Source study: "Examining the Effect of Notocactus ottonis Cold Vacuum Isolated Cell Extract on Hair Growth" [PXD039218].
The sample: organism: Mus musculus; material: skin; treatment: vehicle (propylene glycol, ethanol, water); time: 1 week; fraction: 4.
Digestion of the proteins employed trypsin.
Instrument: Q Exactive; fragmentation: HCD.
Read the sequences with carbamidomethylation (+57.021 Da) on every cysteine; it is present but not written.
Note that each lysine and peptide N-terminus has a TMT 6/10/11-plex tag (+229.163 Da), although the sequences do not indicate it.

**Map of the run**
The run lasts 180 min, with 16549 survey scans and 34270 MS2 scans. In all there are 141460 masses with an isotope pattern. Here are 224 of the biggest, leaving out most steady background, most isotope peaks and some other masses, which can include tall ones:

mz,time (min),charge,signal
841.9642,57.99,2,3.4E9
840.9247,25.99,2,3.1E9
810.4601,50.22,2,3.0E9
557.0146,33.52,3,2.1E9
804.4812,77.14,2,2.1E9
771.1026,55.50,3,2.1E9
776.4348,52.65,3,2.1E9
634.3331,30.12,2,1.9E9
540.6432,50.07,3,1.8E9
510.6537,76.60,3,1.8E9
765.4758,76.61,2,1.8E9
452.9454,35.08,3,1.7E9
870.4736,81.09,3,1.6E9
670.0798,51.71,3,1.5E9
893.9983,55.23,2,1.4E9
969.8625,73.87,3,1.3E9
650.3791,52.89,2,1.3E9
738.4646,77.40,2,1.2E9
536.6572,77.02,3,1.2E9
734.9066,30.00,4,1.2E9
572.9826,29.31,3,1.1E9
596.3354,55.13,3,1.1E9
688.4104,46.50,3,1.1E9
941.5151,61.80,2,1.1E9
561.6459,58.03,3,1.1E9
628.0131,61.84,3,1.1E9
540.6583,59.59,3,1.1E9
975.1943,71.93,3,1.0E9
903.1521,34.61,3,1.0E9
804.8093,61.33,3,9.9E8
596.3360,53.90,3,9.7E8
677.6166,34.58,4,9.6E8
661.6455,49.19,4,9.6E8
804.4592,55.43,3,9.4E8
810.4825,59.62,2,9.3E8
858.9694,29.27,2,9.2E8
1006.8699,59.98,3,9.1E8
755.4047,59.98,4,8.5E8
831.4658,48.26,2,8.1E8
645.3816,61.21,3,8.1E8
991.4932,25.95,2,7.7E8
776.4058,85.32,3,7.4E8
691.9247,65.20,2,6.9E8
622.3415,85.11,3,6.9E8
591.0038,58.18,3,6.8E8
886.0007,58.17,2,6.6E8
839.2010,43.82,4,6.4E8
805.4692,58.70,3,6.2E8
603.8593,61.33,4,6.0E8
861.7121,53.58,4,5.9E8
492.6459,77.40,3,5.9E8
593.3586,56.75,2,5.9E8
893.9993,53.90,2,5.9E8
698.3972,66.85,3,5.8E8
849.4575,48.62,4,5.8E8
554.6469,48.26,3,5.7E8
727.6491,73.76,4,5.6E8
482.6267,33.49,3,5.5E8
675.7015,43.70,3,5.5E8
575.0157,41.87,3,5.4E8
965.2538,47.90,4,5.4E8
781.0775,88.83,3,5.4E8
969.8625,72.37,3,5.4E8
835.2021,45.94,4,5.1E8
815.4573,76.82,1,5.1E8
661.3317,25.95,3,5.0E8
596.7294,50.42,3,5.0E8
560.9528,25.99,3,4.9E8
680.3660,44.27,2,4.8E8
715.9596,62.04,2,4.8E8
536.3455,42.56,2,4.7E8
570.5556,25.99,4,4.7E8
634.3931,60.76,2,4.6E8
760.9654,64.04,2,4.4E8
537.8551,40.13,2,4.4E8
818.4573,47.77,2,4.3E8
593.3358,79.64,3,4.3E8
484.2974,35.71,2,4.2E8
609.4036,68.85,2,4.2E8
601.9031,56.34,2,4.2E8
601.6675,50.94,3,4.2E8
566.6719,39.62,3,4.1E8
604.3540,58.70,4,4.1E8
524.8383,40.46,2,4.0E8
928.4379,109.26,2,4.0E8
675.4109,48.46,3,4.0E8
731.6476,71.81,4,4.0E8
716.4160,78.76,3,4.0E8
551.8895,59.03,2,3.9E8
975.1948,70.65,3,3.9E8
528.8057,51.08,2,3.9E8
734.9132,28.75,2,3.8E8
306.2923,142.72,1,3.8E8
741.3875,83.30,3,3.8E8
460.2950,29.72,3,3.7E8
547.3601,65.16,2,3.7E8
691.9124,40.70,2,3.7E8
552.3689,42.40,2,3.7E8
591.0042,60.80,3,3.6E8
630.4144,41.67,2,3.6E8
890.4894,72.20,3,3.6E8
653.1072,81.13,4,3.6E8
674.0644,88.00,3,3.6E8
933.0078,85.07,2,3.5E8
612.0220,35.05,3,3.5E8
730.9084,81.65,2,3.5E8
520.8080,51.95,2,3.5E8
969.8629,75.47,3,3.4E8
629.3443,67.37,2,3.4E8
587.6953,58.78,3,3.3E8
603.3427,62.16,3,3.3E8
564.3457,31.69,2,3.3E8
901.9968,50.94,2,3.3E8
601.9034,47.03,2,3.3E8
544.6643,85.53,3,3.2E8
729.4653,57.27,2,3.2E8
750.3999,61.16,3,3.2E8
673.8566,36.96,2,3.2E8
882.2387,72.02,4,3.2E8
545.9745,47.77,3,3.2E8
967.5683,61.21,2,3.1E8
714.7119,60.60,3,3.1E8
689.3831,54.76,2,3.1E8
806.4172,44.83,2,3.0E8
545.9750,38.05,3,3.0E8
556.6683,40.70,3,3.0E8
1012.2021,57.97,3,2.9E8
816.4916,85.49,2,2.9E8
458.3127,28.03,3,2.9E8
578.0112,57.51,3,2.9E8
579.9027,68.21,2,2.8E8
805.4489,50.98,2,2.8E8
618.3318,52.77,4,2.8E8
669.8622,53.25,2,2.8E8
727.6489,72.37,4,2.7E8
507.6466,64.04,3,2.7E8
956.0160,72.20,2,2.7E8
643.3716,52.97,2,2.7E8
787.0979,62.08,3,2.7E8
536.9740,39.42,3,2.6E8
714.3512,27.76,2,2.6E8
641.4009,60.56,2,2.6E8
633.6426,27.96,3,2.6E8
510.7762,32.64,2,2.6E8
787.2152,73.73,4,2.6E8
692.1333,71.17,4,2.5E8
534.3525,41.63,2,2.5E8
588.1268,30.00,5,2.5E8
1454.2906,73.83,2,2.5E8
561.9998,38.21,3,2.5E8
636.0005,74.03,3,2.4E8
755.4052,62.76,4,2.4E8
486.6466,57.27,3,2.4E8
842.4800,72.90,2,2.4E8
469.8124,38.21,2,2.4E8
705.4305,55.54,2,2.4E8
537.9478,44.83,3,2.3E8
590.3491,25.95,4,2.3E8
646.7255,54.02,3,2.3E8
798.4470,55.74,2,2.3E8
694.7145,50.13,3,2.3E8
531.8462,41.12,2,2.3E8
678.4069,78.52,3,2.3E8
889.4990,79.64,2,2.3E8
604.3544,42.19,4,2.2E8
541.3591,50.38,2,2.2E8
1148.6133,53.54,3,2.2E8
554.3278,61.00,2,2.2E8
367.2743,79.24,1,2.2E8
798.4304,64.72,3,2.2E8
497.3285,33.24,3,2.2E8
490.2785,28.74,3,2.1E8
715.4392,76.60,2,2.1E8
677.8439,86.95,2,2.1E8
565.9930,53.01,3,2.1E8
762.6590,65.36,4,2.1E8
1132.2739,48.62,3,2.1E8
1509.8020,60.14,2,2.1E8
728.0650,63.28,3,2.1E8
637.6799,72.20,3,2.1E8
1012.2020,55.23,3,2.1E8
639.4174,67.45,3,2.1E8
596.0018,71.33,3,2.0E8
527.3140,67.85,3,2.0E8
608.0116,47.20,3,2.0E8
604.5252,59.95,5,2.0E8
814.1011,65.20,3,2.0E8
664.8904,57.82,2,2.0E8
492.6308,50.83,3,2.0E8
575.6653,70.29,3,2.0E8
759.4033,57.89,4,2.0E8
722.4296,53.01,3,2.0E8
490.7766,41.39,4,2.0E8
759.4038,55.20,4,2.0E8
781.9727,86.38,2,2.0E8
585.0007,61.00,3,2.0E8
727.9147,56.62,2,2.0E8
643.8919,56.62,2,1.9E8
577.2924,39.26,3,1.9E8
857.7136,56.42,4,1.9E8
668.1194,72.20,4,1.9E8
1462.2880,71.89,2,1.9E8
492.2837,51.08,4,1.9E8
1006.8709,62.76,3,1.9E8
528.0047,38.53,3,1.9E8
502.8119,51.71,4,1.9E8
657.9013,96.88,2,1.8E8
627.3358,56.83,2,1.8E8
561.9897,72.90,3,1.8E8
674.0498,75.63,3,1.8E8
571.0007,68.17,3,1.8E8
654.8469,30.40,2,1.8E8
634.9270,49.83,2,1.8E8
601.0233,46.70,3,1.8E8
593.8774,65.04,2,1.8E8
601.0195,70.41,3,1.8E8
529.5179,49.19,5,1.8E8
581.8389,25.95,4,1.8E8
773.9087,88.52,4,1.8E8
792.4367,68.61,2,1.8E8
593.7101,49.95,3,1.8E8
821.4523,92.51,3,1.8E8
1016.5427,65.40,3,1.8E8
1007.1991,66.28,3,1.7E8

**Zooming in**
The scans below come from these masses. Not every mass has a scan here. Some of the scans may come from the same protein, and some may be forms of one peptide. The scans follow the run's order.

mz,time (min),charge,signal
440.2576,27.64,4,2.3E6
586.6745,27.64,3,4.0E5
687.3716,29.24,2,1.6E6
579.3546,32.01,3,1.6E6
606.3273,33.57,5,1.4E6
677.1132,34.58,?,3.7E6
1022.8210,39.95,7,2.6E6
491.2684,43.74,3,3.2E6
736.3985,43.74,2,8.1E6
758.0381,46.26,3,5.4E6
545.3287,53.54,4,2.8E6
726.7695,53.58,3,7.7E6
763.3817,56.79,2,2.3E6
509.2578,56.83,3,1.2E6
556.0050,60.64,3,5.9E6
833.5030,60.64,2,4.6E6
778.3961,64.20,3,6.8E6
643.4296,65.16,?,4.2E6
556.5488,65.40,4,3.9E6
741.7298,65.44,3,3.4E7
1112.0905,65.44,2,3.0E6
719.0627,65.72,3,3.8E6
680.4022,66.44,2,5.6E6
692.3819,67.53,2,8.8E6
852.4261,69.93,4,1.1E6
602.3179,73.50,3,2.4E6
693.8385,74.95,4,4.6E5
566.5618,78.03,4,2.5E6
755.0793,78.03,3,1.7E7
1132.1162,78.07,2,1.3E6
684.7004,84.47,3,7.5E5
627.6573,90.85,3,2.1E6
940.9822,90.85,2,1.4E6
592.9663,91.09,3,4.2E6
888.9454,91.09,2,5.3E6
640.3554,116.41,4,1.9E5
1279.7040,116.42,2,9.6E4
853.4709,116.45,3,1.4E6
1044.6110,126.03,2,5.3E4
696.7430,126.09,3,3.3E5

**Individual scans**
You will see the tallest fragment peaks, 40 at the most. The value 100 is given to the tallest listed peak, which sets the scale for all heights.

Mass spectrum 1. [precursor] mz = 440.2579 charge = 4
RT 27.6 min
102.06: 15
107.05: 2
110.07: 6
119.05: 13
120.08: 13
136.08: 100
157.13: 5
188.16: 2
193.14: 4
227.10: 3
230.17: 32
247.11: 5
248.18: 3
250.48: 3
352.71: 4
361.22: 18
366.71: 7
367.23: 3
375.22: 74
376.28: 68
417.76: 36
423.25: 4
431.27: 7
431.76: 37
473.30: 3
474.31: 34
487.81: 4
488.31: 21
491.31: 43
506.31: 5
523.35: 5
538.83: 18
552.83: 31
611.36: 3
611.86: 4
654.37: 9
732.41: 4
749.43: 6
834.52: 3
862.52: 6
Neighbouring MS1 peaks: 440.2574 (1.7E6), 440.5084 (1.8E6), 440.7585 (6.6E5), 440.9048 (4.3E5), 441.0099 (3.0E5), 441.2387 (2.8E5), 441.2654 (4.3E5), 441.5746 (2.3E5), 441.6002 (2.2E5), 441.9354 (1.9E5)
Sequences that fit:
1. HRPELIEYDK	0.99
Source protein: Alpha-actinin-4 (Actn4, P57780, Mus musculus)
Ions assigned: 136.08: Imm-Y, 375.22: b4^2, 376.28: y1, 491.31: y2, 431.76: b5^2, 230.17: whole tag, 552.83: b7^2, 488.31: b6^2, 102.06: Imm-E, 654.37: y3, 366.71: b4-NH3^2, 110.07: Imm-H, 862.52: b5, 749.43: b4, 506.31: b2-NH3, 732.41: b4-NH3, 423.25: b5-NH3^2, 834.52: a5, 367.23: b1, 473.30: y2-H2O, 227.10: int PE, 250.48: b4^3

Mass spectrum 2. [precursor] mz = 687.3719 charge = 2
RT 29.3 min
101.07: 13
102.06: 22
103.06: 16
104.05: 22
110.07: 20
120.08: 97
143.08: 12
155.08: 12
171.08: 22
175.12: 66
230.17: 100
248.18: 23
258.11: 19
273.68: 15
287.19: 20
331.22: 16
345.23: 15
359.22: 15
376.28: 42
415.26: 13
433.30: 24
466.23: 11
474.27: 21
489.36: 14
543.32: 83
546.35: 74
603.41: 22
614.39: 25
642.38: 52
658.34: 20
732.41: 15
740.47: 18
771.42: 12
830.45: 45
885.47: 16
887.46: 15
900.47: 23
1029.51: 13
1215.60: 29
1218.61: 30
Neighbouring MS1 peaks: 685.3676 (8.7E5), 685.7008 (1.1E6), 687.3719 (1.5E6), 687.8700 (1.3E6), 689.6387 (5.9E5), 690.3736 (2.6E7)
Sequences that fit:
1. EQGNIEEAVR	0.99
Source protein: UDP-N-acetylglucosamine--peptide N-acetylglucosaminyltransferase 110 kDa subunit (Ogt, Q8CGY8, Mus musculus)
Ions assigned: 230.17: whole tag, 175.12: y1, 830.45: y7, 900.47: b6, 102.06: Imm-E, 474.27: y4, 658.34: b4, 331.22: a1, 359.22: b1, 345.23: y3, 887.46: y8, 1029.51: b7, 101.07: Imm-Q, 771.42: b5

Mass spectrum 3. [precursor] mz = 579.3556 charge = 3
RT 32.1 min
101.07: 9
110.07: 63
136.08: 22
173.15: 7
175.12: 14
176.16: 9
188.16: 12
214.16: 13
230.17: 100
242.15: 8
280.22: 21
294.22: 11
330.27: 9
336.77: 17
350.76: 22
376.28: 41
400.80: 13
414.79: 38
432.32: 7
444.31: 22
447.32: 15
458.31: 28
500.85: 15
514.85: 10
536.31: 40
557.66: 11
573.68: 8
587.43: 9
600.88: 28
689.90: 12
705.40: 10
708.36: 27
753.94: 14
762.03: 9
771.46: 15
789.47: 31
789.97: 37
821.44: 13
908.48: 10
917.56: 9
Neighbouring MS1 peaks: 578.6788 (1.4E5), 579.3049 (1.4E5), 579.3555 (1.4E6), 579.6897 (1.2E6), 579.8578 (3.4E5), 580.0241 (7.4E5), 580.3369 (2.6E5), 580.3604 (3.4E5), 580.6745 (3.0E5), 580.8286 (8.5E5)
Sequences that fit:
1. KIQSLGDCK	0.99
Source protein: Alanine--tRNA ligase, cytoplasmic (Aars1, Q8BGQ7, Mus musculus)
Ions assigned: 230.17: whole tag, 376.28: y1, 536.31: y2, 414.79: b3^2, 458.31: b4^2, 600.88: b7^2, 708.36: y4, 350.76: b2^2, 821.44: y5, 294.22: b1^2, 908.48: y6, 514.85: b5^2, 587.43: b1, 101.07: Imm-Q, 573.68: parent-NH3^3

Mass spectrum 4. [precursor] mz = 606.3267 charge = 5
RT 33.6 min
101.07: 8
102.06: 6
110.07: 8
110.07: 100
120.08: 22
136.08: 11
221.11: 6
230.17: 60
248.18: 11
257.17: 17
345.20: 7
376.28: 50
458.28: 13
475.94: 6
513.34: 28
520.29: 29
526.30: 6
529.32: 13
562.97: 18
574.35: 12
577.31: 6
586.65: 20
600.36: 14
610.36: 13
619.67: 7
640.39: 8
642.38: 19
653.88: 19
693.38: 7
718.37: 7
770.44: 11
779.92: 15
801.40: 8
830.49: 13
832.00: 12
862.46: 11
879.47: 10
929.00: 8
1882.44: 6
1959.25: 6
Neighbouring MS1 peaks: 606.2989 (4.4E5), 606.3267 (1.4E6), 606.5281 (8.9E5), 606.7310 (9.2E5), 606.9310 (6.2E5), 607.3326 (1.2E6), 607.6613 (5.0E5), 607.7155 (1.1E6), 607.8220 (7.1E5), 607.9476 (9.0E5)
Sequences that fit:
1. DLAAFDKSHDQAVHTYQEHK	0.90
Source protein: Leukotriene A-4 hydrolase (Lta4h, P24527, Mus musculus)
Ions assigned: 110.07: Imm-H, 230.17: whole tag, 376.28: y1, 520.29: b10^3, 513.34: y2, 120.08: Imm-F, 586.65: b12^3, 653.88: b8^2, 642.38: y3, 562.97: b11^3, 257.17: y2^2, 779.92: b10^2, 600.36: b4, 610.36: b7^2, 458.28: b2, 529.32: b3, 136.08: Imm-Y, 862.46: b6, 770.44: y4, 879.47: b12^2, 101.07: Imm-Q, 929.00: b13^2, 345.20: b1, 619.67: b13^3, 102.06: Imm-E, 577.31: y7-H2O^2

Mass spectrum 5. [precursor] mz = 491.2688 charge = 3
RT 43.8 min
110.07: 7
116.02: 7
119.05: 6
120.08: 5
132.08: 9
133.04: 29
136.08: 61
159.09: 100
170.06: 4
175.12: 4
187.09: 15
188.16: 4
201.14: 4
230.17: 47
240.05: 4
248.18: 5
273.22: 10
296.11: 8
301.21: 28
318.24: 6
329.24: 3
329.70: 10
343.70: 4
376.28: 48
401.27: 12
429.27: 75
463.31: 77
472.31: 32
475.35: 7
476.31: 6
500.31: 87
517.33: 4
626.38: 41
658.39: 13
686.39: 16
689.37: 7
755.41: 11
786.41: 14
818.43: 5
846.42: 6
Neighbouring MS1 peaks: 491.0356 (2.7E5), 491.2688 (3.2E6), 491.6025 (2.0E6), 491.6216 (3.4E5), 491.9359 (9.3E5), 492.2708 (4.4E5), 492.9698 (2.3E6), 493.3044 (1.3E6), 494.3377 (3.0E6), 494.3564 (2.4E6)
Sequences that fit:
1. AQAWCYSK	0.99
Source protein: Ras-related protein Rab-7a (Rab7a, P51150, Mus musculus)
Ions assigned: 159.09: Imm-W, 500.31: b3, 463.31: y2, 429.27: b2, 136.08: Imm-Y, 376.28: y1, 230.17: whole tag, 626.38: y3, 472.31: a3, 133.04: Imm-C(cam), 301.21: b1, 686.39: b4, 786.41: y4, 658.39: a4, 401.27: a2, 273.22: a1, 846.42: b5, 818.43: a5

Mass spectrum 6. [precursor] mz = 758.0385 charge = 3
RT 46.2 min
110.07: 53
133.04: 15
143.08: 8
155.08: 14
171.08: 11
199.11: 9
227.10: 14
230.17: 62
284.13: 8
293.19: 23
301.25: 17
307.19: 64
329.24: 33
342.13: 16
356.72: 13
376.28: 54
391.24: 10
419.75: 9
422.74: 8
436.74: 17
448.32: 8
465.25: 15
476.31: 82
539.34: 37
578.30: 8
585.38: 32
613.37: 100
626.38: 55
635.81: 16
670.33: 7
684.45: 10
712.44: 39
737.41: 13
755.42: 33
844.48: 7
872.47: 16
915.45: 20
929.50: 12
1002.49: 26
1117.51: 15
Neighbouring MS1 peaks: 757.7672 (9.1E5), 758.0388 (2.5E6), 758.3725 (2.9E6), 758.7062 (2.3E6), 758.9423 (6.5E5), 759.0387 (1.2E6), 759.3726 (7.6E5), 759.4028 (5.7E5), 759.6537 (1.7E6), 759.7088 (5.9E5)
Sequences that fit:
1. VFHVCGPEDSCESYK	0.99
Source protein: Protein-arginine deiminase type-3 (Padi3, Q9Z184, Mus musculus)
Ions assigned: 613.37: b3, 476.31: b2, 307.19: b3^2, 230.17: whole tag, 626.38: y3, 376.28: y1, 110.07: Imm-H, 712.44: b4, 539.34: y2, 755.42: y4, 329.24: b1, 585.38: a3, 1002.49: y6, 915.45: y5, 301.25: a1, 436.74: b5^2, 342.13: int PED, 635.81: b9^2, 872.47: b5, 1117.51: y7, 133.04: Imm-C(cam), 465.25: b6^2, 155.08: int GP, 227.10: int PE, 356.72: b4^2, 737.41: y4-H2O, 929.50: b6, 684.45: a4, 199.11: int PE-CO, 448.32: a2, 284.13: int GPE, 578.30: b8^2, 844.48: a5, 670.33: b10-H2O^2

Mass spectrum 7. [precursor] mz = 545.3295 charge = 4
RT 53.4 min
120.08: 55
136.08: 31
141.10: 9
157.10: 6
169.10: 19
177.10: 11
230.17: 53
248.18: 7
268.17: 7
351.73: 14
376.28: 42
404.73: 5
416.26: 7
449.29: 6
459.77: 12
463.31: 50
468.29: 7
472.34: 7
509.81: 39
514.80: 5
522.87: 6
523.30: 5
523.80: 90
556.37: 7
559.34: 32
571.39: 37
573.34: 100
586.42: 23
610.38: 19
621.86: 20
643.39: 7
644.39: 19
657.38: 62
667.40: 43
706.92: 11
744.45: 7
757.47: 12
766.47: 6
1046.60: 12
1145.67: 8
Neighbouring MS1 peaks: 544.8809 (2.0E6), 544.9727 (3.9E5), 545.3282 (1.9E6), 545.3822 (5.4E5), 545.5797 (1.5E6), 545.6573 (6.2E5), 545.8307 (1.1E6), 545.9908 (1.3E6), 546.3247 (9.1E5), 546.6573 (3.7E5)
Sequences that fit:
1. KDESQVPAVVGFSK	0.99
Source protein: Nidogen-1 (Nid1, P10493, Mus musculus)
Ions assigned: 573.34: b6^2, 523.80: b5^2, 657.38: b8^2, 120.08: Imm-F, 230.17: whole tag, 463.31: y2, 667.40: y4, 376.28: y1, 621.86: b7^2, 169.10: int PA, 610.38: y3, 351.73: b2^2, 1046.60: b5, 459.77: b4^2, 706.92: b9^2, 141.10: int PA-CO, 1145.67: b6, 268.17: int VPA, 416.26: b3^2, 766.47: y5, 157.10: int VG, 514.80: b5-H2O^2

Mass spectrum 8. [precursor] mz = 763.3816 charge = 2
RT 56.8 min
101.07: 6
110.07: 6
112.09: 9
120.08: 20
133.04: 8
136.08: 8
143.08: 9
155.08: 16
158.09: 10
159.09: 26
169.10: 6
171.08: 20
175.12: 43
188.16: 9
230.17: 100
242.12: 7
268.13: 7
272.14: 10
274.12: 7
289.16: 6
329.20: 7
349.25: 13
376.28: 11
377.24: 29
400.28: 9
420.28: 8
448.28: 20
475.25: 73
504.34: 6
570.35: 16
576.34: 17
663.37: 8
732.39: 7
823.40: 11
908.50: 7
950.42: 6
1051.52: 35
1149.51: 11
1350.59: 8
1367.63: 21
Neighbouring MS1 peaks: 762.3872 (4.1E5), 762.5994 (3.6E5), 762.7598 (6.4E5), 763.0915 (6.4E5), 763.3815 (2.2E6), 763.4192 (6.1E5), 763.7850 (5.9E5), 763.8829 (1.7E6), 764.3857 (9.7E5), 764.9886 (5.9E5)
Sequences that fit:
1. FAQSCIDWNR	0.99
Source protein: Protein-arginine deiminase type-3 (Padi3, Q9Z184, Mus musculus)
Ions assigned: 230.17: whole tag, 475.25: y3, 175.12: y1, 1051.52: b7, 377.24: b1, 159.09: Imm-W, 120.08: Imm-F, 448.28: b2, 576.34: b3, 349.25: a1, 823.40: b5, 1149.51: y9, 158.09: y1-NH3, 272.14: y2-NH3, 112.09: Imm-R-NH3, 420.28: a2, 133.04: Imm-C(cam), 663.37: b4, 289.16: y2, 101.07: Imm-Q, 950.42: y7

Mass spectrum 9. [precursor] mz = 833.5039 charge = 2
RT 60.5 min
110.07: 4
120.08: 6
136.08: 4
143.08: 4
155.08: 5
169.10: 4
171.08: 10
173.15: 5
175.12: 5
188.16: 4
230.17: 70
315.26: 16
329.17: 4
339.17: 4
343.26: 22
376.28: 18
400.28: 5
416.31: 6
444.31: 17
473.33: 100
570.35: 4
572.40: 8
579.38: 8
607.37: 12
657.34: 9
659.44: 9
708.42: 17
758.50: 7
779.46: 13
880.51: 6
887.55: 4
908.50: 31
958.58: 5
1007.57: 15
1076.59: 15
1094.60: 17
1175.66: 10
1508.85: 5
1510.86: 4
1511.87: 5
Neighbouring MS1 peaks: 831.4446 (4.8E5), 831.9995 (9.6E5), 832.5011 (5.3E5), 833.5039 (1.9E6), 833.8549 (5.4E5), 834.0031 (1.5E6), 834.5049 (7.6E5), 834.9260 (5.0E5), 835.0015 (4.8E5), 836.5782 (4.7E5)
Sequences that fit:
1. LTYTAEVSVPK	0.99
Source protein: Leukotriene A-4 hydrolase (Lta4h, P24527, Mus musculus)
Ions assigned: 473.33: y2, 230.17: whole tag, 908.50: b6, 343.26: b1, 376.28: y1, 1094.60: b8, 444.31: b2, 708.42: b4, 315.26: a1, 1007.57: b7, 1076.59: b8-H2O, 779.46: b5, 607.37: b3, 1175.66: b9-H2O, 659.44: y4, 572.40: y3, 579.38: a3, 758.50: y5, 416.31: a2, 880.51: a6, 958.58: y7, 887.55: y6, 136.08: Imm-Y

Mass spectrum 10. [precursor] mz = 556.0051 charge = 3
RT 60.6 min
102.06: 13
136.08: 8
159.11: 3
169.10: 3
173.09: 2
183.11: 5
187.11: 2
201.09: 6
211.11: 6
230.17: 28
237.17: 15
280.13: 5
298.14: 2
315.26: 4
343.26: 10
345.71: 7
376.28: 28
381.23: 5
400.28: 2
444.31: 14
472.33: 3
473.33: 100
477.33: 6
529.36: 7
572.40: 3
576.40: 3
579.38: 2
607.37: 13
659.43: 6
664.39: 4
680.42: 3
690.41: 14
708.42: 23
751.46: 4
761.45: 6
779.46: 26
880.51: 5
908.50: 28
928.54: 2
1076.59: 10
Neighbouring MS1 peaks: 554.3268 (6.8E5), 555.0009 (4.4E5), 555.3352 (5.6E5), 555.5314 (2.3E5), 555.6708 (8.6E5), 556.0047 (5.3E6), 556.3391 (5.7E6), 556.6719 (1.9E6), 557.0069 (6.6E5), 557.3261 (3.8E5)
The same neutral mass as scan 9, in a different charge state and at about the same time. Shared peaks include that scan's b3, b4, b5, b6, y1, y2, y3 and y4.
Sequences that fit:
1. LTYTAEVSVPK	0.99
Source protein: Leukotriene A-4 hydrolase (Lta4h, P24527, Mus musculus)
Ions assigned: 473.33: y2, 230.17: whole tag, 908.50: b6, 376.28: y1, 779.46: b5, 708.42: b4, 237.17: y2^2, 444.31: b2, 690.41: b4-H2O, 607.37: b3, 102.06: Imm-E, 343.26: b1, 1076.59: b8-H2O, 136.08: Imm-Y, 659.43: y4, 761.45: b5-H2O, 201.09: int AE, 880.51: a6, 751.46: a5, 315.26: a1, 159.11: int VS-CO, 169.10: int VS-H2O, 680.42: a4, 572.40: y3, 579.38: a3, 173.09: int TA, 187.11: int VS

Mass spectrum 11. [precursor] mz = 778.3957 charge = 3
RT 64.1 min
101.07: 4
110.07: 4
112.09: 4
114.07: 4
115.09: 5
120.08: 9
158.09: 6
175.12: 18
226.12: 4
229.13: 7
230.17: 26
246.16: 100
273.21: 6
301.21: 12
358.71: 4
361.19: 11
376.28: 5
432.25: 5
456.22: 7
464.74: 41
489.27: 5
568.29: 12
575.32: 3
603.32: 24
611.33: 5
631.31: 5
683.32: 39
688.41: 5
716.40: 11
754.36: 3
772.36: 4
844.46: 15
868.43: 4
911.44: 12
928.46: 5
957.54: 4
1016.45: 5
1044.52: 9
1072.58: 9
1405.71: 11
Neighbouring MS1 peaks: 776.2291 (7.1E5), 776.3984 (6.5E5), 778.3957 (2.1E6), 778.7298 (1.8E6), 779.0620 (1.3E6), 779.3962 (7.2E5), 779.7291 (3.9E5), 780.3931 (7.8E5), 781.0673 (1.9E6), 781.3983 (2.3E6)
Sequences that fit:
1. AMGNLQIDFADPQRADDAR	0.99
Source protein: Guanine nucleotide-binding protein G(i) subunit alpha-2 (Gnai2, P08752, Mus musculus)
Ions assigned: 246.16: y2, 464.74: y8^2, 683.32: int PQRADD, 230.17: whole tag, 603.32: b4, 175.12: y1, 844.46: b6, 568.29: int PQRAD, 911.44: y8-NH3, 301.21: b1, 716.40: b5, 361.19: y3, 1405.71: b11, 120.08: Imm-F, 1072.58: b8, 1044.52: b17^2, 456.22: y8-NH3^2, 229.13: y2-NH3, 158.09: y1-NH3, 273.21: a1, 432.25: b2, 688.41: a5, 631.31: y11^2, 489.27: b3, 928.46: y8, 112.09: Imm-R-NH3, 101.07: Imm-Q, 226.12: int PQ, 957.54: b7, 575.32: a4

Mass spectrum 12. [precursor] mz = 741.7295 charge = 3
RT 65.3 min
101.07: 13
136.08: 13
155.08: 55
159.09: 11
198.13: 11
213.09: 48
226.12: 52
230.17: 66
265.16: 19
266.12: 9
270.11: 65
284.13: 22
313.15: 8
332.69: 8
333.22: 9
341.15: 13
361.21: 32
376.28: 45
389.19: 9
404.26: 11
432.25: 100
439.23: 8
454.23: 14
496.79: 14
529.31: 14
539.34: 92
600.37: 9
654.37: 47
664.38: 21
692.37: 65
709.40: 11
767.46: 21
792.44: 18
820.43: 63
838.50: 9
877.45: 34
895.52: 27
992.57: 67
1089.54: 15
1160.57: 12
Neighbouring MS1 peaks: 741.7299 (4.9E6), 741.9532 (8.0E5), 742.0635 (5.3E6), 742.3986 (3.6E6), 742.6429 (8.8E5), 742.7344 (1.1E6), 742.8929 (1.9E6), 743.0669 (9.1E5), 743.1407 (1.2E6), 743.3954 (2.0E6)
Sequences that fit:
1. MAPYQGPDAAPGALDYK	0.99
Source protein: Alpha-actinin-4 (Actn4, P57780, Mus musculus)
Ions assigned: 432.25: b2, 539.34: y2, 992.57: y7, 230.17: whole tag, 692.37: b4, 270.11: int GPD, 820.43: b5, 155.08: int GP, 226.12: int APG, 213.09: int PD, 654.37: y3, 376.28: y1, 877.45: b6, 361.21: b1, 895.52: y6, 284.13: int PDA, 767.46: y4, 664.38: a4, 792.44: a5, 1089.54: b8, 454.23: int PGALD, 529.31: b3, 496.79: y7^2, 136.08: Imm-Y, 101.07: Imm-Q, 341.15: int GPDA, 1160.57: b9, 404.26: a2, 333.22: a1, 838.50: y5, 389.19: int PYQ

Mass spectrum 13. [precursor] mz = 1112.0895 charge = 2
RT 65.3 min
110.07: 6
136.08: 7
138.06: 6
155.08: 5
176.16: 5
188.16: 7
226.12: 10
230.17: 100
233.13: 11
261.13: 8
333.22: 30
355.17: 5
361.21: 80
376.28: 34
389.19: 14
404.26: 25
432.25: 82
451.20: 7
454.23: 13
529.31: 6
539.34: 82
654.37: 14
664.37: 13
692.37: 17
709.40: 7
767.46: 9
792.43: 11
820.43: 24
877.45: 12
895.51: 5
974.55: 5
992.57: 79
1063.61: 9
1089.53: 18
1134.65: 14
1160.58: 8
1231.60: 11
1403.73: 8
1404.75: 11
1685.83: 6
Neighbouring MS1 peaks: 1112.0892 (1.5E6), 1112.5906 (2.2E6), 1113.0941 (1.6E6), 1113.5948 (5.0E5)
The same neutral mass as scan 12, in a different charge state and at about the same time. The peaks in common include that scan's b8, b9, y1, y2, y3, y4, y6 and y7.
Sequences that fit:
1. MAPYQGPDAAPGALDYK	0.99
Source protein: Alpha-actinin-4 (Actn4, P57780, Mus musculus)
Ions assigned: 230.17: whole tag, 539.34: y2, 432.25: b2, 361.21: b1, 992.57: y7, 376.28: y1, 333.22: a1, 404.26: a2, 820.43: b5, 1089.53: b8, 692.37: b4, 654.37: y3, 389.19: int PYQ, 1134.65: y9, 664.37: a4, 454.23: int PGALD, 877.45: b6, 1231.60: b10, 792.43: a5, 233.13: int PY-CO, 226.12: int APG, 1063.61: y8, 767.46: y4, 1160.58: b9, 261.13: int PY, 136.08: Imm-Y, 529.31: b3, 974.55: y7-H2O, 155.08: int GP, 895.51: y6, 355.17: int PDAA

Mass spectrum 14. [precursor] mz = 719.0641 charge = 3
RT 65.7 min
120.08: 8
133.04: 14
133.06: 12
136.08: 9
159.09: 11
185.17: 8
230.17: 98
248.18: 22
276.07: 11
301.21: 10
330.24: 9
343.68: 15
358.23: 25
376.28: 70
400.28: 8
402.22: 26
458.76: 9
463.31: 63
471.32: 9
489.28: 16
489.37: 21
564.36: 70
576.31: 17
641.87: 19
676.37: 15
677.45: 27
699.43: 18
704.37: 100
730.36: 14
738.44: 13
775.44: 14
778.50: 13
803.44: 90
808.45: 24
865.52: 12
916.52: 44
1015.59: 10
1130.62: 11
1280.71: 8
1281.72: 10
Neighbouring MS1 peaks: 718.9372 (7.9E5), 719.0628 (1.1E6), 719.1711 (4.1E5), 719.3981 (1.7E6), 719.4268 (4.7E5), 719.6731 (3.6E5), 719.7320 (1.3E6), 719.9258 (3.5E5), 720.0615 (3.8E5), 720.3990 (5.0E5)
Sequences that fit:
1. AMGSQVLVDCSTLTSK	0.98
Source protein: Tumor-associated calcium signal transducer 2 (Tacstd2, Q8BGV3, Mus musculus)
Ions assigned: 704.37: b5, 230.17: whole tag, 803.44: b6, 564.36: y3, 376.28: y1, 463.31: y2, 916.52: b7, 677.45: y4, 576.31: b4, 489.28: b3, 676.37: a5, 133.04: Imm-C(cam), 775.44: a6, 778.50: y5, 1130.62: b9, 276.07: int DC, 1015.59: b8, 301.21: b1

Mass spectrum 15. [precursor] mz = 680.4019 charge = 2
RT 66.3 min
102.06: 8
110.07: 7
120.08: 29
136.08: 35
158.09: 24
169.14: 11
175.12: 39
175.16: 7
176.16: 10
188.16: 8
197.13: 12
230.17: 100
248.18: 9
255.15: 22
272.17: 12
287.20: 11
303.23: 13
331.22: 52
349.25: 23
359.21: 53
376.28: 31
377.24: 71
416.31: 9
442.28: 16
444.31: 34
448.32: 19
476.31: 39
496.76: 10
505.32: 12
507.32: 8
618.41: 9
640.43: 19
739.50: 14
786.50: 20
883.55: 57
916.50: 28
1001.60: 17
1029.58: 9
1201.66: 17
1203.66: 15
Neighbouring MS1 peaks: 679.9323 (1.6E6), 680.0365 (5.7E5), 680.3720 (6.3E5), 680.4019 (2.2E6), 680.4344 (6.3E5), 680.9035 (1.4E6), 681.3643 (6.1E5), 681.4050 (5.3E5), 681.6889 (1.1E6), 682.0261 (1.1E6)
Sequences that fit:
1. TLPVVFDSPR	0.99
Source protein: Protein-arginine deiminase type-3 (Padi3, Q9Z184, Mus musculus) (or a close relative)
Ions assigned: 230.17: whole tag, 359.21: y3, 331.22: b1, 175.12: y1, 444.31: b2, 120.08: Imm-F, 916.50: y8, 158.09: y1-NH3, 255.15: y2-NH3, 640.43: b4, 1001.60: b7, 739.50: b5, 303.23: a1, 272.17: y2, 416.31: a2, 1029.58: y9

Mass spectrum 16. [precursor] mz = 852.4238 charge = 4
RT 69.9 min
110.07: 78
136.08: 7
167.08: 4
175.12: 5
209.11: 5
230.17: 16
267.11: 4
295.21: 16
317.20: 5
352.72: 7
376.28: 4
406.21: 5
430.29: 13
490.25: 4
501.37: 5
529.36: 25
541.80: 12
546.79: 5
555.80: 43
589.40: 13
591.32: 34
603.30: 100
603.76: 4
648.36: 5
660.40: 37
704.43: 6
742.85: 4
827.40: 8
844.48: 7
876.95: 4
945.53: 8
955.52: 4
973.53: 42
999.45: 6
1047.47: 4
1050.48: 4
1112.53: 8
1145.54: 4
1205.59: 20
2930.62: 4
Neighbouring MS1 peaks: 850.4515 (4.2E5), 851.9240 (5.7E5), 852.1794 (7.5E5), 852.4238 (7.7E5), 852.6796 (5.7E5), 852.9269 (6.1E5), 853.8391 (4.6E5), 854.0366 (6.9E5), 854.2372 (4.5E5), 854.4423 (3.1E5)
Sequences that fit:
1. SLVMPSEHAILDNDGLYDPECDDKGR with an M+2 precursor	0.70
2. SLVMPSEHAILDN[+0.9840]DGLYDPECDDKGR with an M+1 precursor	0.30
The extra dalton could be deamidation or an isotope peak.
Source protein: Tumor-associated calcium signal transducer 2 (Tacstd2, Q8BGV3, Mus musculus)
Ions assigned for the first candidate: 603.30: y8^2, 110.07: Imm-H, 555.80: b8^2, 973.53: b7, 660.40: b4, 591.32: b9^2, 529.36: b3, 1205.59: y8, 230.17: whole tag, 295.21: y3^2, 430.29: b2, 589.40: y3, 945.53: a7, 827.40: y12^2, 1112.53: y17^2, 352.72: y4^2, 136.08: Imm-Y, 844.48: b6, 704.43: y4, 999.45: y15^2, 209.11: int HA, 175.12: y1, 546.79: b8-H2O^2, 501.37: a3, 317.20: b1, 267.11: int EH, 490.25: y6^2, 1047.47: y16-NH3^2, 955.52: b7-H2O

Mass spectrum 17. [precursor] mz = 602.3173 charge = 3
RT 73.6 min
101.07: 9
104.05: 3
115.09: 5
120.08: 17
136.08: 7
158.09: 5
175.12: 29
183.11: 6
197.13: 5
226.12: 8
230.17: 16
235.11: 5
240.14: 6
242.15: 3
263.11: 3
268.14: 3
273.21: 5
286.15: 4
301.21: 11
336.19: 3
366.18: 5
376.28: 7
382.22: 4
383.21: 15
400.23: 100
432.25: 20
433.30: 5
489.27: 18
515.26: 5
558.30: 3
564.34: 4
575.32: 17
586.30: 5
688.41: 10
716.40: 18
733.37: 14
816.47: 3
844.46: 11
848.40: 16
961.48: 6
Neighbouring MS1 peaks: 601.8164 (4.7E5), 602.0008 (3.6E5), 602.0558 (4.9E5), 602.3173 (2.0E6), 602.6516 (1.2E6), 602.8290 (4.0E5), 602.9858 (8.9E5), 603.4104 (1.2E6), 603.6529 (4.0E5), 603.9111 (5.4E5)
Against scan 11, this peptide measures about 528.24 Da lighter. The peaks in common include that scan's b1, b2, b3, b5, b6 and y1. Shifted by that mass: scan 11's y8 to 400.23 (y3 here).
Sequences that fit:
1. AMGNLQIDFADPQR	0.99
Source protein: Guanine nucleotide-binding protein G(i) subunit alpha-2 (Gnai2, P08752, Mus musculus)
Ions assigned: 400.23: y3, 175.12: y1, 432.25: b2, 716.40: b5, 489.27: b3, 120.08: Imm-F, 848.40: y7, 230.17: whole tag, 383.21: y3-NH3, 733.37: y6, 844.46: b6, 301.21: b1, 688.41: a5, 101.07: Imm-Q, 226.12: int PQ, 961.48: y8, 515.26: y4, 273.21: a1, 586.30: y5, 235.11: int DF-CO, 158.09: y1-NH3, 286.15: y2-NH3, 382.22: y3-H2O, 242.15: int LQ, 263.11: int DF, 816.47: a6, 104.05: Imm-M

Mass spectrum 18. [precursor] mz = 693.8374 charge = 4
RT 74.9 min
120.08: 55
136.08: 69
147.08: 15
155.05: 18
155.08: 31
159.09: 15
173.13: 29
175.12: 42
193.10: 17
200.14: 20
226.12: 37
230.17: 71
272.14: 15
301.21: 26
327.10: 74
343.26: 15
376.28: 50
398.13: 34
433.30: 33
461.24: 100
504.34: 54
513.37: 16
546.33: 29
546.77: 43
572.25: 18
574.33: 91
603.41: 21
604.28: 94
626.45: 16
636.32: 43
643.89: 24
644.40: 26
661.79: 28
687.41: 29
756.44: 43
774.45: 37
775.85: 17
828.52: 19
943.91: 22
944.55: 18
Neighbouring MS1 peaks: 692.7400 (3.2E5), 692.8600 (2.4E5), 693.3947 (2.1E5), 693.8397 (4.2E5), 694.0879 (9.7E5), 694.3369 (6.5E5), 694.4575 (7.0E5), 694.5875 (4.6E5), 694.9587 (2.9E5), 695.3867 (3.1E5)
Sequences that fit:
1. ACLISLGYDVEN[+0.9840]DRQGDAEFNR	0.99
Source protein: Alpha-actinin-4 (Actn4, P57780, Mus musculus)
Ions assigned: 461.24: b2, 604.28: y10^2, 574.33: b3, 230.17: whole tag, 136.08: Imm-Y, 120.08: Imm-F, 546.77: y9^2, 636.32: y5, 756.44: b5-H2O, 175.12: y1, 774.45: b5, 546.33: a3, 687.41: b4, 661.79: y11^2, 301.21: b1, 944.55: b7, 775.85: y13^2, 272.14: y2-NH3

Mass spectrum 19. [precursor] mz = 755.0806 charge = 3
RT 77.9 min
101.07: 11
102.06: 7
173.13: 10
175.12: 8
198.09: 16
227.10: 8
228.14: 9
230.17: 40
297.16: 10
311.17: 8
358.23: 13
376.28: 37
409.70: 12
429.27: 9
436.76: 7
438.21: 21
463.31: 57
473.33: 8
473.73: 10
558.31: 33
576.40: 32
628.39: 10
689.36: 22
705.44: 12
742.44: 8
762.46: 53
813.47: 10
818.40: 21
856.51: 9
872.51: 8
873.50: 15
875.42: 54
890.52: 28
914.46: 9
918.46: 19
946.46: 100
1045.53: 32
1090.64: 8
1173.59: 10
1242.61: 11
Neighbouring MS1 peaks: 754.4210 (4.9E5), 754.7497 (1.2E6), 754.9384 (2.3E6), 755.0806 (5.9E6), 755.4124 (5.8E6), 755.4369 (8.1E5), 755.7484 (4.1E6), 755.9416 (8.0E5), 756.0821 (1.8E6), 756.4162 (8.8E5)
Sequences that fit:
1. QAEMEGAVQSIQGELSK	0.99
Source protein: Caveolae-associated protein 1 (Cavin1, O54724, Mus musculus)
Ions assigned: 946.46: b7, 463.31: y2, 875.42: b6, 762.46: y5, 230.17: whole tag, 376.28: y1, 558.31: b3, 1045.53: b8, 576.40: y3, 890.52: y6, 689.36: b4, 818.40: b5, 918.46: a7, 873.50: y6-NH3, 358.23: b1, 705.44: y4, 1242.61: b10-H2O, 101.07: Imm-Q, 1173.59: b9, 429.27: b2, 228.14: int VQ, 1090.64: y8, 872.51: y6-H2O, 436.76: y6-H2O^2, 102.06: Imm-E

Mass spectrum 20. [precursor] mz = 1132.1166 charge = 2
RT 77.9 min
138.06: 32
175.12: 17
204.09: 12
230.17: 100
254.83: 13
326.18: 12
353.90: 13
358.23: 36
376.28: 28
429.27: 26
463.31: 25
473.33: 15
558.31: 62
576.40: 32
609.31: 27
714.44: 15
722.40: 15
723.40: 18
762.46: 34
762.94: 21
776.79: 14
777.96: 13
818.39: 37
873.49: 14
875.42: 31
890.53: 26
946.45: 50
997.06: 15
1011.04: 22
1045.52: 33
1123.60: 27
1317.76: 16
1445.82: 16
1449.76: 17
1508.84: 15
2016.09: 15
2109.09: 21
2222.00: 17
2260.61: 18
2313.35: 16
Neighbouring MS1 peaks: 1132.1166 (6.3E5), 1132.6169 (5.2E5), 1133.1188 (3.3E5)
The same neutral mass as scan 19, in a different charge state and at about the same time. The peaks in common include scan 19's b6, b7, b8, y1, y2, y3, y5 and y6.
Sequences that fit:
1. QAEMEGAVQSIQGELSK	0.99
Source protein: Caveolae-associated protein 1 (Cavin1, O54724, Mus musculus)
Ions assigned: 230.17: whole tag, 558.31: b3, 946.45: b7, 818.39: b5, 358.23: b1, 762.46: y5, 1045.52: b8, 576.40: y3, 875.42: b6, 376.28: y1, 1123.60: parent-NH3^2, 429.27: b2, 890.53: y6, 463.31: y2, 1445.82: y12, 1317.76: y10, 873.49: y6-NH3

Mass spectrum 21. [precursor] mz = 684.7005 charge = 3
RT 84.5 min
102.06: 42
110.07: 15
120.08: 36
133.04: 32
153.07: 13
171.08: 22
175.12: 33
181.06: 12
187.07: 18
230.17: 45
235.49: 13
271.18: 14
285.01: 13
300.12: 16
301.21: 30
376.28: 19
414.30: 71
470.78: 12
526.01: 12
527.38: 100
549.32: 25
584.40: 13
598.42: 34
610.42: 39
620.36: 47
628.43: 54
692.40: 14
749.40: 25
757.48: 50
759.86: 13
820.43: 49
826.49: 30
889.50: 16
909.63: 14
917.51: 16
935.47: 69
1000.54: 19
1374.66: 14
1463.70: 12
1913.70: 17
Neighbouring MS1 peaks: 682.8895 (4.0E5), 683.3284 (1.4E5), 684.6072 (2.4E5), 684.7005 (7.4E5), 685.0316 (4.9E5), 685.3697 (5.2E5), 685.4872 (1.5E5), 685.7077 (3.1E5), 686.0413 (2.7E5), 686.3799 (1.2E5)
Sequences that fit:
1. ALLTECTVDAEAFNLR	0.99
Source protein: Rabankyrin-5 (Ankfy1, Q810B6, Mus musculus)
Ions assigned: 527.38: b3, 414.30: b2, 935.47: y8, 628.43: b4, 757.48: b5, 820.43: y7, 620.36: y5, 230.17: whole tag, 102.06: Imm-E, 610.42: b4-H2O, 120.08: Imm-F, 175.12: y1, 133.04: Imm-C(cam), 301.21: b1, 749.40: y6, 549.32: y4, 1000.54: b7-H2O, 187.07: int DA, 917.51: b6, 271.18: y2-NH3

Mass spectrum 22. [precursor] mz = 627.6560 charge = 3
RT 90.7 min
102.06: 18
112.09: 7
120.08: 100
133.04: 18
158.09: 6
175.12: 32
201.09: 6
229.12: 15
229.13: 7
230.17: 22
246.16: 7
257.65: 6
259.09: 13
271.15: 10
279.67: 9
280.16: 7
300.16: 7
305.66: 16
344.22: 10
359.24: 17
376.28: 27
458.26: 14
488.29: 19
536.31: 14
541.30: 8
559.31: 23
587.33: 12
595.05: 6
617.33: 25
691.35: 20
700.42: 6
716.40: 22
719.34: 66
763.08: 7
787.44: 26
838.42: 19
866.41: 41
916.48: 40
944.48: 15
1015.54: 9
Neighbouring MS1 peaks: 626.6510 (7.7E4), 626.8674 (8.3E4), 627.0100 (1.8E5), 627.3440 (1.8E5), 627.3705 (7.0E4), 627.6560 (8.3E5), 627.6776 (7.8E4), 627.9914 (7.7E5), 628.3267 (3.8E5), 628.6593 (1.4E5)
Sequences that fit:
1. NNTCFVEAVEELAR	0.99
Source protein: Protein-arginine deiminase type-3 (Padi3, Q9Z184, Mus musculus)
Ions assigned: 120.08: Imm-F, 719.34: b4, 866.41: b5, 916.48: y8, 175.12: y1, 787.44: y7, 617.33: y5, 559.31: b3, 230.17: whole tag, 716.40: y6, 691.35: a4, 488.29: y4, 838.42: a5, 133.04: Imm-C(cam), 102.06: Imm-E, 359.24: y3, 229.12: int VE, 458.26: b2, 259.09: int EE, 344.22: b1, 1015.54: y9, 541.30: b3-H2O, 246.16: y2, 300.16: int VEA, 112.09: Imm-R-NH3, 229.13: y2-NH3, 201.09: int EA, 158.09: y1-NH3

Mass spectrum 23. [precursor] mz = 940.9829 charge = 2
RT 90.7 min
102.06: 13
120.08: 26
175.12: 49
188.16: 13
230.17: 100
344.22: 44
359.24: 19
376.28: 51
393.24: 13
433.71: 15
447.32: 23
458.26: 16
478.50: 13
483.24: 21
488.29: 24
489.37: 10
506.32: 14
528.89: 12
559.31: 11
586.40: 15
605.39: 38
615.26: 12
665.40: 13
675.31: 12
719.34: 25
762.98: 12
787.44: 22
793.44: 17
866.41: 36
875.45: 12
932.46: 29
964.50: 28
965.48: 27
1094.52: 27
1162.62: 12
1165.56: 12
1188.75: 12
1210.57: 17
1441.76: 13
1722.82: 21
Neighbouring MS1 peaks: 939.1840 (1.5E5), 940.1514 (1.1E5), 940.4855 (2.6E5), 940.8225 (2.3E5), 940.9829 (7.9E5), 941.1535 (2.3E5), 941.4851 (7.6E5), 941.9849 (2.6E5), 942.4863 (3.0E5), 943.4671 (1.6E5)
Same neutral mass as scan 22, in a different charge state and at about the same time. Recurring here: that scan's b2, b3, b4, b5, y1, y3, y4 and y7.
Sequences that fit:
1. NNTCFVEAVEELAR	0.99
Source protein: Protein-arginine deiminase type-3 (Padi3, Q9Z184, Mus musculus)
Ions assigned: 230.17: whole tag, 175.12: y1, 344.22: b1, 866.41: b5, 932.46: parent-NH3^2, 965.48: b6, 1094.52: b7, 120.08: Imm-F, 719.34: b4, 488.29: y4, 787.44: y7, 359.24: y3, 458.26: b2, 102.06: Imm-E, 1165.56: b8, 1162.62: y10, 559.31: b3

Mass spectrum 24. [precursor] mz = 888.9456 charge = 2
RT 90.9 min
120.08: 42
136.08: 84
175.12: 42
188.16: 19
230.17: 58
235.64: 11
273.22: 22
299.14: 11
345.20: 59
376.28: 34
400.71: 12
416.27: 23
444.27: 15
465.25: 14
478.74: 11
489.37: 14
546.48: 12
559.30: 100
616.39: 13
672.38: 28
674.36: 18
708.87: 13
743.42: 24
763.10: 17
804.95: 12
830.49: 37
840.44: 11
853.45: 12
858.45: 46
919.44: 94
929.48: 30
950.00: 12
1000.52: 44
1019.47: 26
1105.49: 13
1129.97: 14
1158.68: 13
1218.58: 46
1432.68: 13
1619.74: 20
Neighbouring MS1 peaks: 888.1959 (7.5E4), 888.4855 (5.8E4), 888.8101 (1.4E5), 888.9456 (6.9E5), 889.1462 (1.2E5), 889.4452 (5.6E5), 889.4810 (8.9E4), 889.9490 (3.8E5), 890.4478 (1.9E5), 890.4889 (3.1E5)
Sequences that fit:
1. DVDIADAAYYFER	0.99
Source protein: Tumor-associated calcium signal transducer 2 (Tacstd2, Q8BGV3, Mus musculus)
Ions assigned: 559.30: b3, 919.44: y7, 136.08: Imm-Y, 345.20: b1, 230.17: whole tag, 858.45: b6, 1218.58: y10, 1000.52: b8, 120.08: Imm-F, 175.12: y1, 929.48: b7, 672.38: b4, 743.42: b5, 416.27: a2, 444.27: b2, 1432.68: y12, 840.44: b6-H2O

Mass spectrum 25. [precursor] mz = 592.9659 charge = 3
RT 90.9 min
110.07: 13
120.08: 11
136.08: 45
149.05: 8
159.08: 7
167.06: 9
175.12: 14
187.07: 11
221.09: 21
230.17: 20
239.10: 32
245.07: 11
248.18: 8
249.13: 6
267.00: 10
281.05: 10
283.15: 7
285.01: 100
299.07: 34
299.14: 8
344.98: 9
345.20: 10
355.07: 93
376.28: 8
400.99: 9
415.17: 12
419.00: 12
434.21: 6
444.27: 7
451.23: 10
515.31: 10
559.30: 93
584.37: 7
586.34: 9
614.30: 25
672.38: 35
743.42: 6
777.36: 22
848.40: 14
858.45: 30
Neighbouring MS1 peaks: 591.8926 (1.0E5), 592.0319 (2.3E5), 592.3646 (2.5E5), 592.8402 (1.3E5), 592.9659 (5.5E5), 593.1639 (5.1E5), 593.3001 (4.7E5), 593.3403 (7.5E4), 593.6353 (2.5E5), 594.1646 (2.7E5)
The same neutral mass as scan 24, in a different charge state and at about the same time. The peaks in common include that scan's b1, b2, b3, b4, b5, b6 and y1.
Sequences that fit:
1. DVDIADAAYYFER	0.99
Source protein: Tumor-associated calcium signal transducer 2 (Tacstd2, Q8BGV3, Mus musculus)
Ions assigned: 559.30: b3, 136.08: Imm-Y, 672.38: b4, 858.45: b6, 614.30: y4, 777.36: y5, 230.17: whole tag, 175.12: y1, 848.40: y6, 187.07: int AD, 120.08: Imm-F, 345.20: b1, 451.23: y3, 299.14: y4-NH3^2, 444.27: b2, 159.08: int AD-CO, 434.21: y3-NH3, 743.42: b5

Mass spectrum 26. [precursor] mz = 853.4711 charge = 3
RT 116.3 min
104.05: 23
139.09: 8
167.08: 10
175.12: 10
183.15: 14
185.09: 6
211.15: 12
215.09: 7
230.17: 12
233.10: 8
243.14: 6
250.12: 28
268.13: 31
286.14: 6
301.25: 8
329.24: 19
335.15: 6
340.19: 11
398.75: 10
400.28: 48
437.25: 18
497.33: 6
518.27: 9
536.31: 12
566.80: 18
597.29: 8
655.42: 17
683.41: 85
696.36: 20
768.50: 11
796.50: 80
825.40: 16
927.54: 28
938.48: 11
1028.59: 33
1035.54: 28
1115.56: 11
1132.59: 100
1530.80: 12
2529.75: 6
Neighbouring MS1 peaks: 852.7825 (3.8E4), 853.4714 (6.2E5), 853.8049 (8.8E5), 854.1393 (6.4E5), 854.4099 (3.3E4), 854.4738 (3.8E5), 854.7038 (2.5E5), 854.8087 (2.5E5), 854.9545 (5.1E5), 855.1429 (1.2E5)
Sequences that fit:
1. VAPWIMTPSTLPPLEVYVCR	0.99
Source protein: Protein-arginine deiminase type-3 (Padi3, Q9Z184, Mus musculus)
Ions assigned: 1132.59: y9, 683.41: b4, 796.50: b5, 400.28: b2, 1028.59: b7, 268.13: int TPS-H2O, 927.54: b6, 1035.54: y8, 104.05: Imm-M, 696.36: y5, 329.24: b1, 437.25: int PPLE, 566.80: y9^2, 655.42: a4, 825.40: y6, 183.15: int LP-CO, 211.15: int LP, 536.31: int PPLEV, 230.17: whole tag, 1530.80: y13, 768.50: a5, 938.48: y7, 340.19: int PLE, 1115.56: y9-NH3, 167.08: int PS-H2O, 175.12: y1, 518.27: y8^2, 597.29: y4, 301.25: a1, 233.10: int MT, 215.09: int MT-H2O, 497.33: b3, 185.09: int PS, 286.14: int TPS, 243.14: int LE, 335.15: y2

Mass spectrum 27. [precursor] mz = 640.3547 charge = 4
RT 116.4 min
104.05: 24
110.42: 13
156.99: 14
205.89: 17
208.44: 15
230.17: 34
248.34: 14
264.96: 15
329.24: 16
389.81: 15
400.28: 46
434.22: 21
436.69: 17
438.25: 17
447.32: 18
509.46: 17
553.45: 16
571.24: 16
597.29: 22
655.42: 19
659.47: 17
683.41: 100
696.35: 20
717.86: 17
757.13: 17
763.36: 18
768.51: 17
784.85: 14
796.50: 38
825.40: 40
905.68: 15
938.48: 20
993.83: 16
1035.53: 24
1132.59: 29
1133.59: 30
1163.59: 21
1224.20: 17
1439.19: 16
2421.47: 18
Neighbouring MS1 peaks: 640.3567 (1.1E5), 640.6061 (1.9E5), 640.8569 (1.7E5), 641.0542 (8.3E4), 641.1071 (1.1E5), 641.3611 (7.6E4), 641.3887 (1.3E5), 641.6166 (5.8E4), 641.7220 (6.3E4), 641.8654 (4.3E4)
The same neutral mass as scan 26, at another charge and at about the same time. Recurring here: that scan's b4, b5, y4, y5, y6, y7, y8 and y9.
Sequences that fit:
1. VAPWIMTPSTLPPLEVYVCR	0.99
Source protein: Protein-arginine deiminase type-3 (Padi3, Q9Z184, Mus musculus)
Ions assigned: 683.41: b4, 400.28: b2, 825.40: y6, 796.50: b5, 230.17: whole tag, 1133.59: y9 isotope, 1132.59: y9, 104.05: Imm-M, 1035.53: y8, 597.29: y4, 434.22: y3, 696.35: y5, 938.48: y7, 655.42: a4, 768.51: a5, 329.24: b1

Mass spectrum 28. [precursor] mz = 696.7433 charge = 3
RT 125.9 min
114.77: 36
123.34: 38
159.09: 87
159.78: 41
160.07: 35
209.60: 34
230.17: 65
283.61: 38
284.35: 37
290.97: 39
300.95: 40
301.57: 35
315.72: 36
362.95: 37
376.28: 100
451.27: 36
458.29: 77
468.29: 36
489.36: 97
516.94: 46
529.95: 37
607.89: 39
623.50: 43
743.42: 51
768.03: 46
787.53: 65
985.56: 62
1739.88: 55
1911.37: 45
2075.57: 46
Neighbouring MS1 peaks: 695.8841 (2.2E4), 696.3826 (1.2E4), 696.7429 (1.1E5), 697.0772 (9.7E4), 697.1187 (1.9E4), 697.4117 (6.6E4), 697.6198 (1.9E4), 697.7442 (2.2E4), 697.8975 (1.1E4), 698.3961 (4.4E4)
Sequences that fit:
1. IDPSTLQMWANILK	0.90
Source protein: UDP-N-acetylglucosamine--peptide N-acetylglucosaminyltransferase 110 kDa subunit (Ogt, Q8CGY8, Mus musculus)
Ions assigned: 376.28: y1, 489.36: y2, 159.09: Imm-W, 458.29: b2, 787.53: y5, 230.17: whole tag, 743.42: b5

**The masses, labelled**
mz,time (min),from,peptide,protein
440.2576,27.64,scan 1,HRPELIEYDK,Actn4
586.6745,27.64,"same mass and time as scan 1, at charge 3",HRPELIEYDK,Actn4
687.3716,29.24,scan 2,EQGNIEEAVR,Ogt
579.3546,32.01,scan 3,KIQSLGDCK,Aars1
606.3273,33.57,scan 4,DLAAFDKSHDQAVHTYQEHK,Lta4h
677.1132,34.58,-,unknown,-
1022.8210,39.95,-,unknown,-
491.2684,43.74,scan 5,AQAWCYSK,Rab7a
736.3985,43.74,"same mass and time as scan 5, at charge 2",AQAWCYSK,Rab7a
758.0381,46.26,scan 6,VFHVCGPEDSCESYK,Padi3
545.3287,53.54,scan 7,KDESQVPAVVGFSK,Nid1
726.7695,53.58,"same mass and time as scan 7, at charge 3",KDESQVPAVVGFSK,Nid1
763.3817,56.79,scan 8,FAQSCIDWNR,Padi3
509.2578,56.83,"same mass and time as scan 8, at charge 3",FAQSCIDWNR,Padi3
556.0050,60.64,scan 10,LTYTAEVSVPK,Lta4h
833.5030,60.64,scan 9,LTYTAEVSVPK,Lta4h
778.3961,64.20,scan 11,AMGNLQIDFADPQRADDAR,Gnai2
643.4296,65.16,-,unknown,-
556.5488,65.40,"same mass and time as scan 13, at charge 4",MAPYQGPDAAPGALDYK,Actn4
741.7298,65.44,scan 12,MAPYQGPDAAPGALDYK,Actn4
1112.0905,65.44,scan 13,MAPYQGPDAAPGALDYK,Actn4
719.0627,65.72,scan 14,AMGSQVLVDCSTLTSK,Tacstd2
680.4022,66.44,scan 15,TLPVVFDSPR,Padi3 (or a close relative)
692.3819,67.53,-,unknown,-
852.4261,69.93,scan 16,SLVMPSEHAILDNDGLYDPECDDKGR with an M+2 precursor (uncertain),Tacstd2
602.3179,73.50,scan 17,AMGNLQIDFADPQR,Gnai2
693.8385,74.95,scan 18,ACLISLGYDVEN[+0.9840]DRQGDAEFNR,Actn4
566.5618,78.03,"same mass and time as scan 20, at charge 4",QAEMEGAVQSIQGELSK,Cavin1
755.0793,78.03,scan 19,QAEMEGAVQSIQGELSK,Cavin1
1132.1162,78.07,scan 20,QAEMEGAVQSIQGELSK,Cavin1
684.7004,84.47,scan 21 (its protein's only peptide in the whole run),ALLTECTVDAEAFNLR,Ankfy1 (rests on one peptide)
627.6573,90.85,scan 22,NNTCFVEAVEELAR,Padi3
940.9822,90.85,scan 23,NNTCFVEAVEELAR,Padi3
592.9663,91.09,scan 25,DVDIADAAYYFER,Tacstd2
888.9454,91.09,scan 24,DVDIADAAYYFER,Tacstd2
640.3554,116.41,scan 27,VAPWIMTPSTLPPLEVYVCR,Padi3
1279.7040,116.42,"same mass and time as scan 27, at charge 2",VAPWIMTPSTLPPLEVYVCR,Padi3
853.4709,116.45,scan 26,VAPWIMTPSTLPPLEVYVCR,Padi3
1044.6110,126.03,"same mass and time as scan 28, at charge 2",IDPSTLQMWANILK,Ogt
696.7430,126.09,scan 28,IDPSTLQMWANILK,Ogt

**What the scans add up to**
- Scans 1, 12, 13 and 18: 3 peptides of Alpha-actinin-4 (Actn4, P57780, Mus musculus). These scans cover residues 206-215, 793-814 and 884-900 of its 912 residues.
- Scans 2 and 28: 2 peptides of UDP-N-acetylglucosamine--peptide N-acetylglucosaminyltransferase 110 kDa subunit (Ogt, Q8CGY8, Mus musculus). These scans cover residues 339-348 and 853-866 of its 1046 residues.
- Scans 4, 9 and 10: 2 peptides of Leukotriene A-4 hydrolase (Lta4h, P24527, Mus musculus). These scans cover residues 155-165 and 574-593 of its 611 residues.
- Scans 6, 8, 15, 22, 23, 26 and 27: 5 peptides of Protein-arginine deiminase type-3 (Padi3, Q9Z184, Mus musculus). These scans cover residues 213-227, 293-312, 315-328, 363-372 and 543-552 of its 664 residues. 1 of the peptides could also come from a close relative.
- Scans 11 and 17: 2 peptides of Guanine nucleotide-binding protein G(i) subunit alpha-2 (Gnai2, P08752, Mus musculus). These scans cover residues 87-105 of its 355 residues.
- Scans 14, 16, 24 and 25: 3 peptides of Tumor-associated calcium signal transducer 2 (Tacstd2, Q8BGV3, Mus musculus). These scans cover residues 51-66, 82-107 and 210-222 of its 317 residues.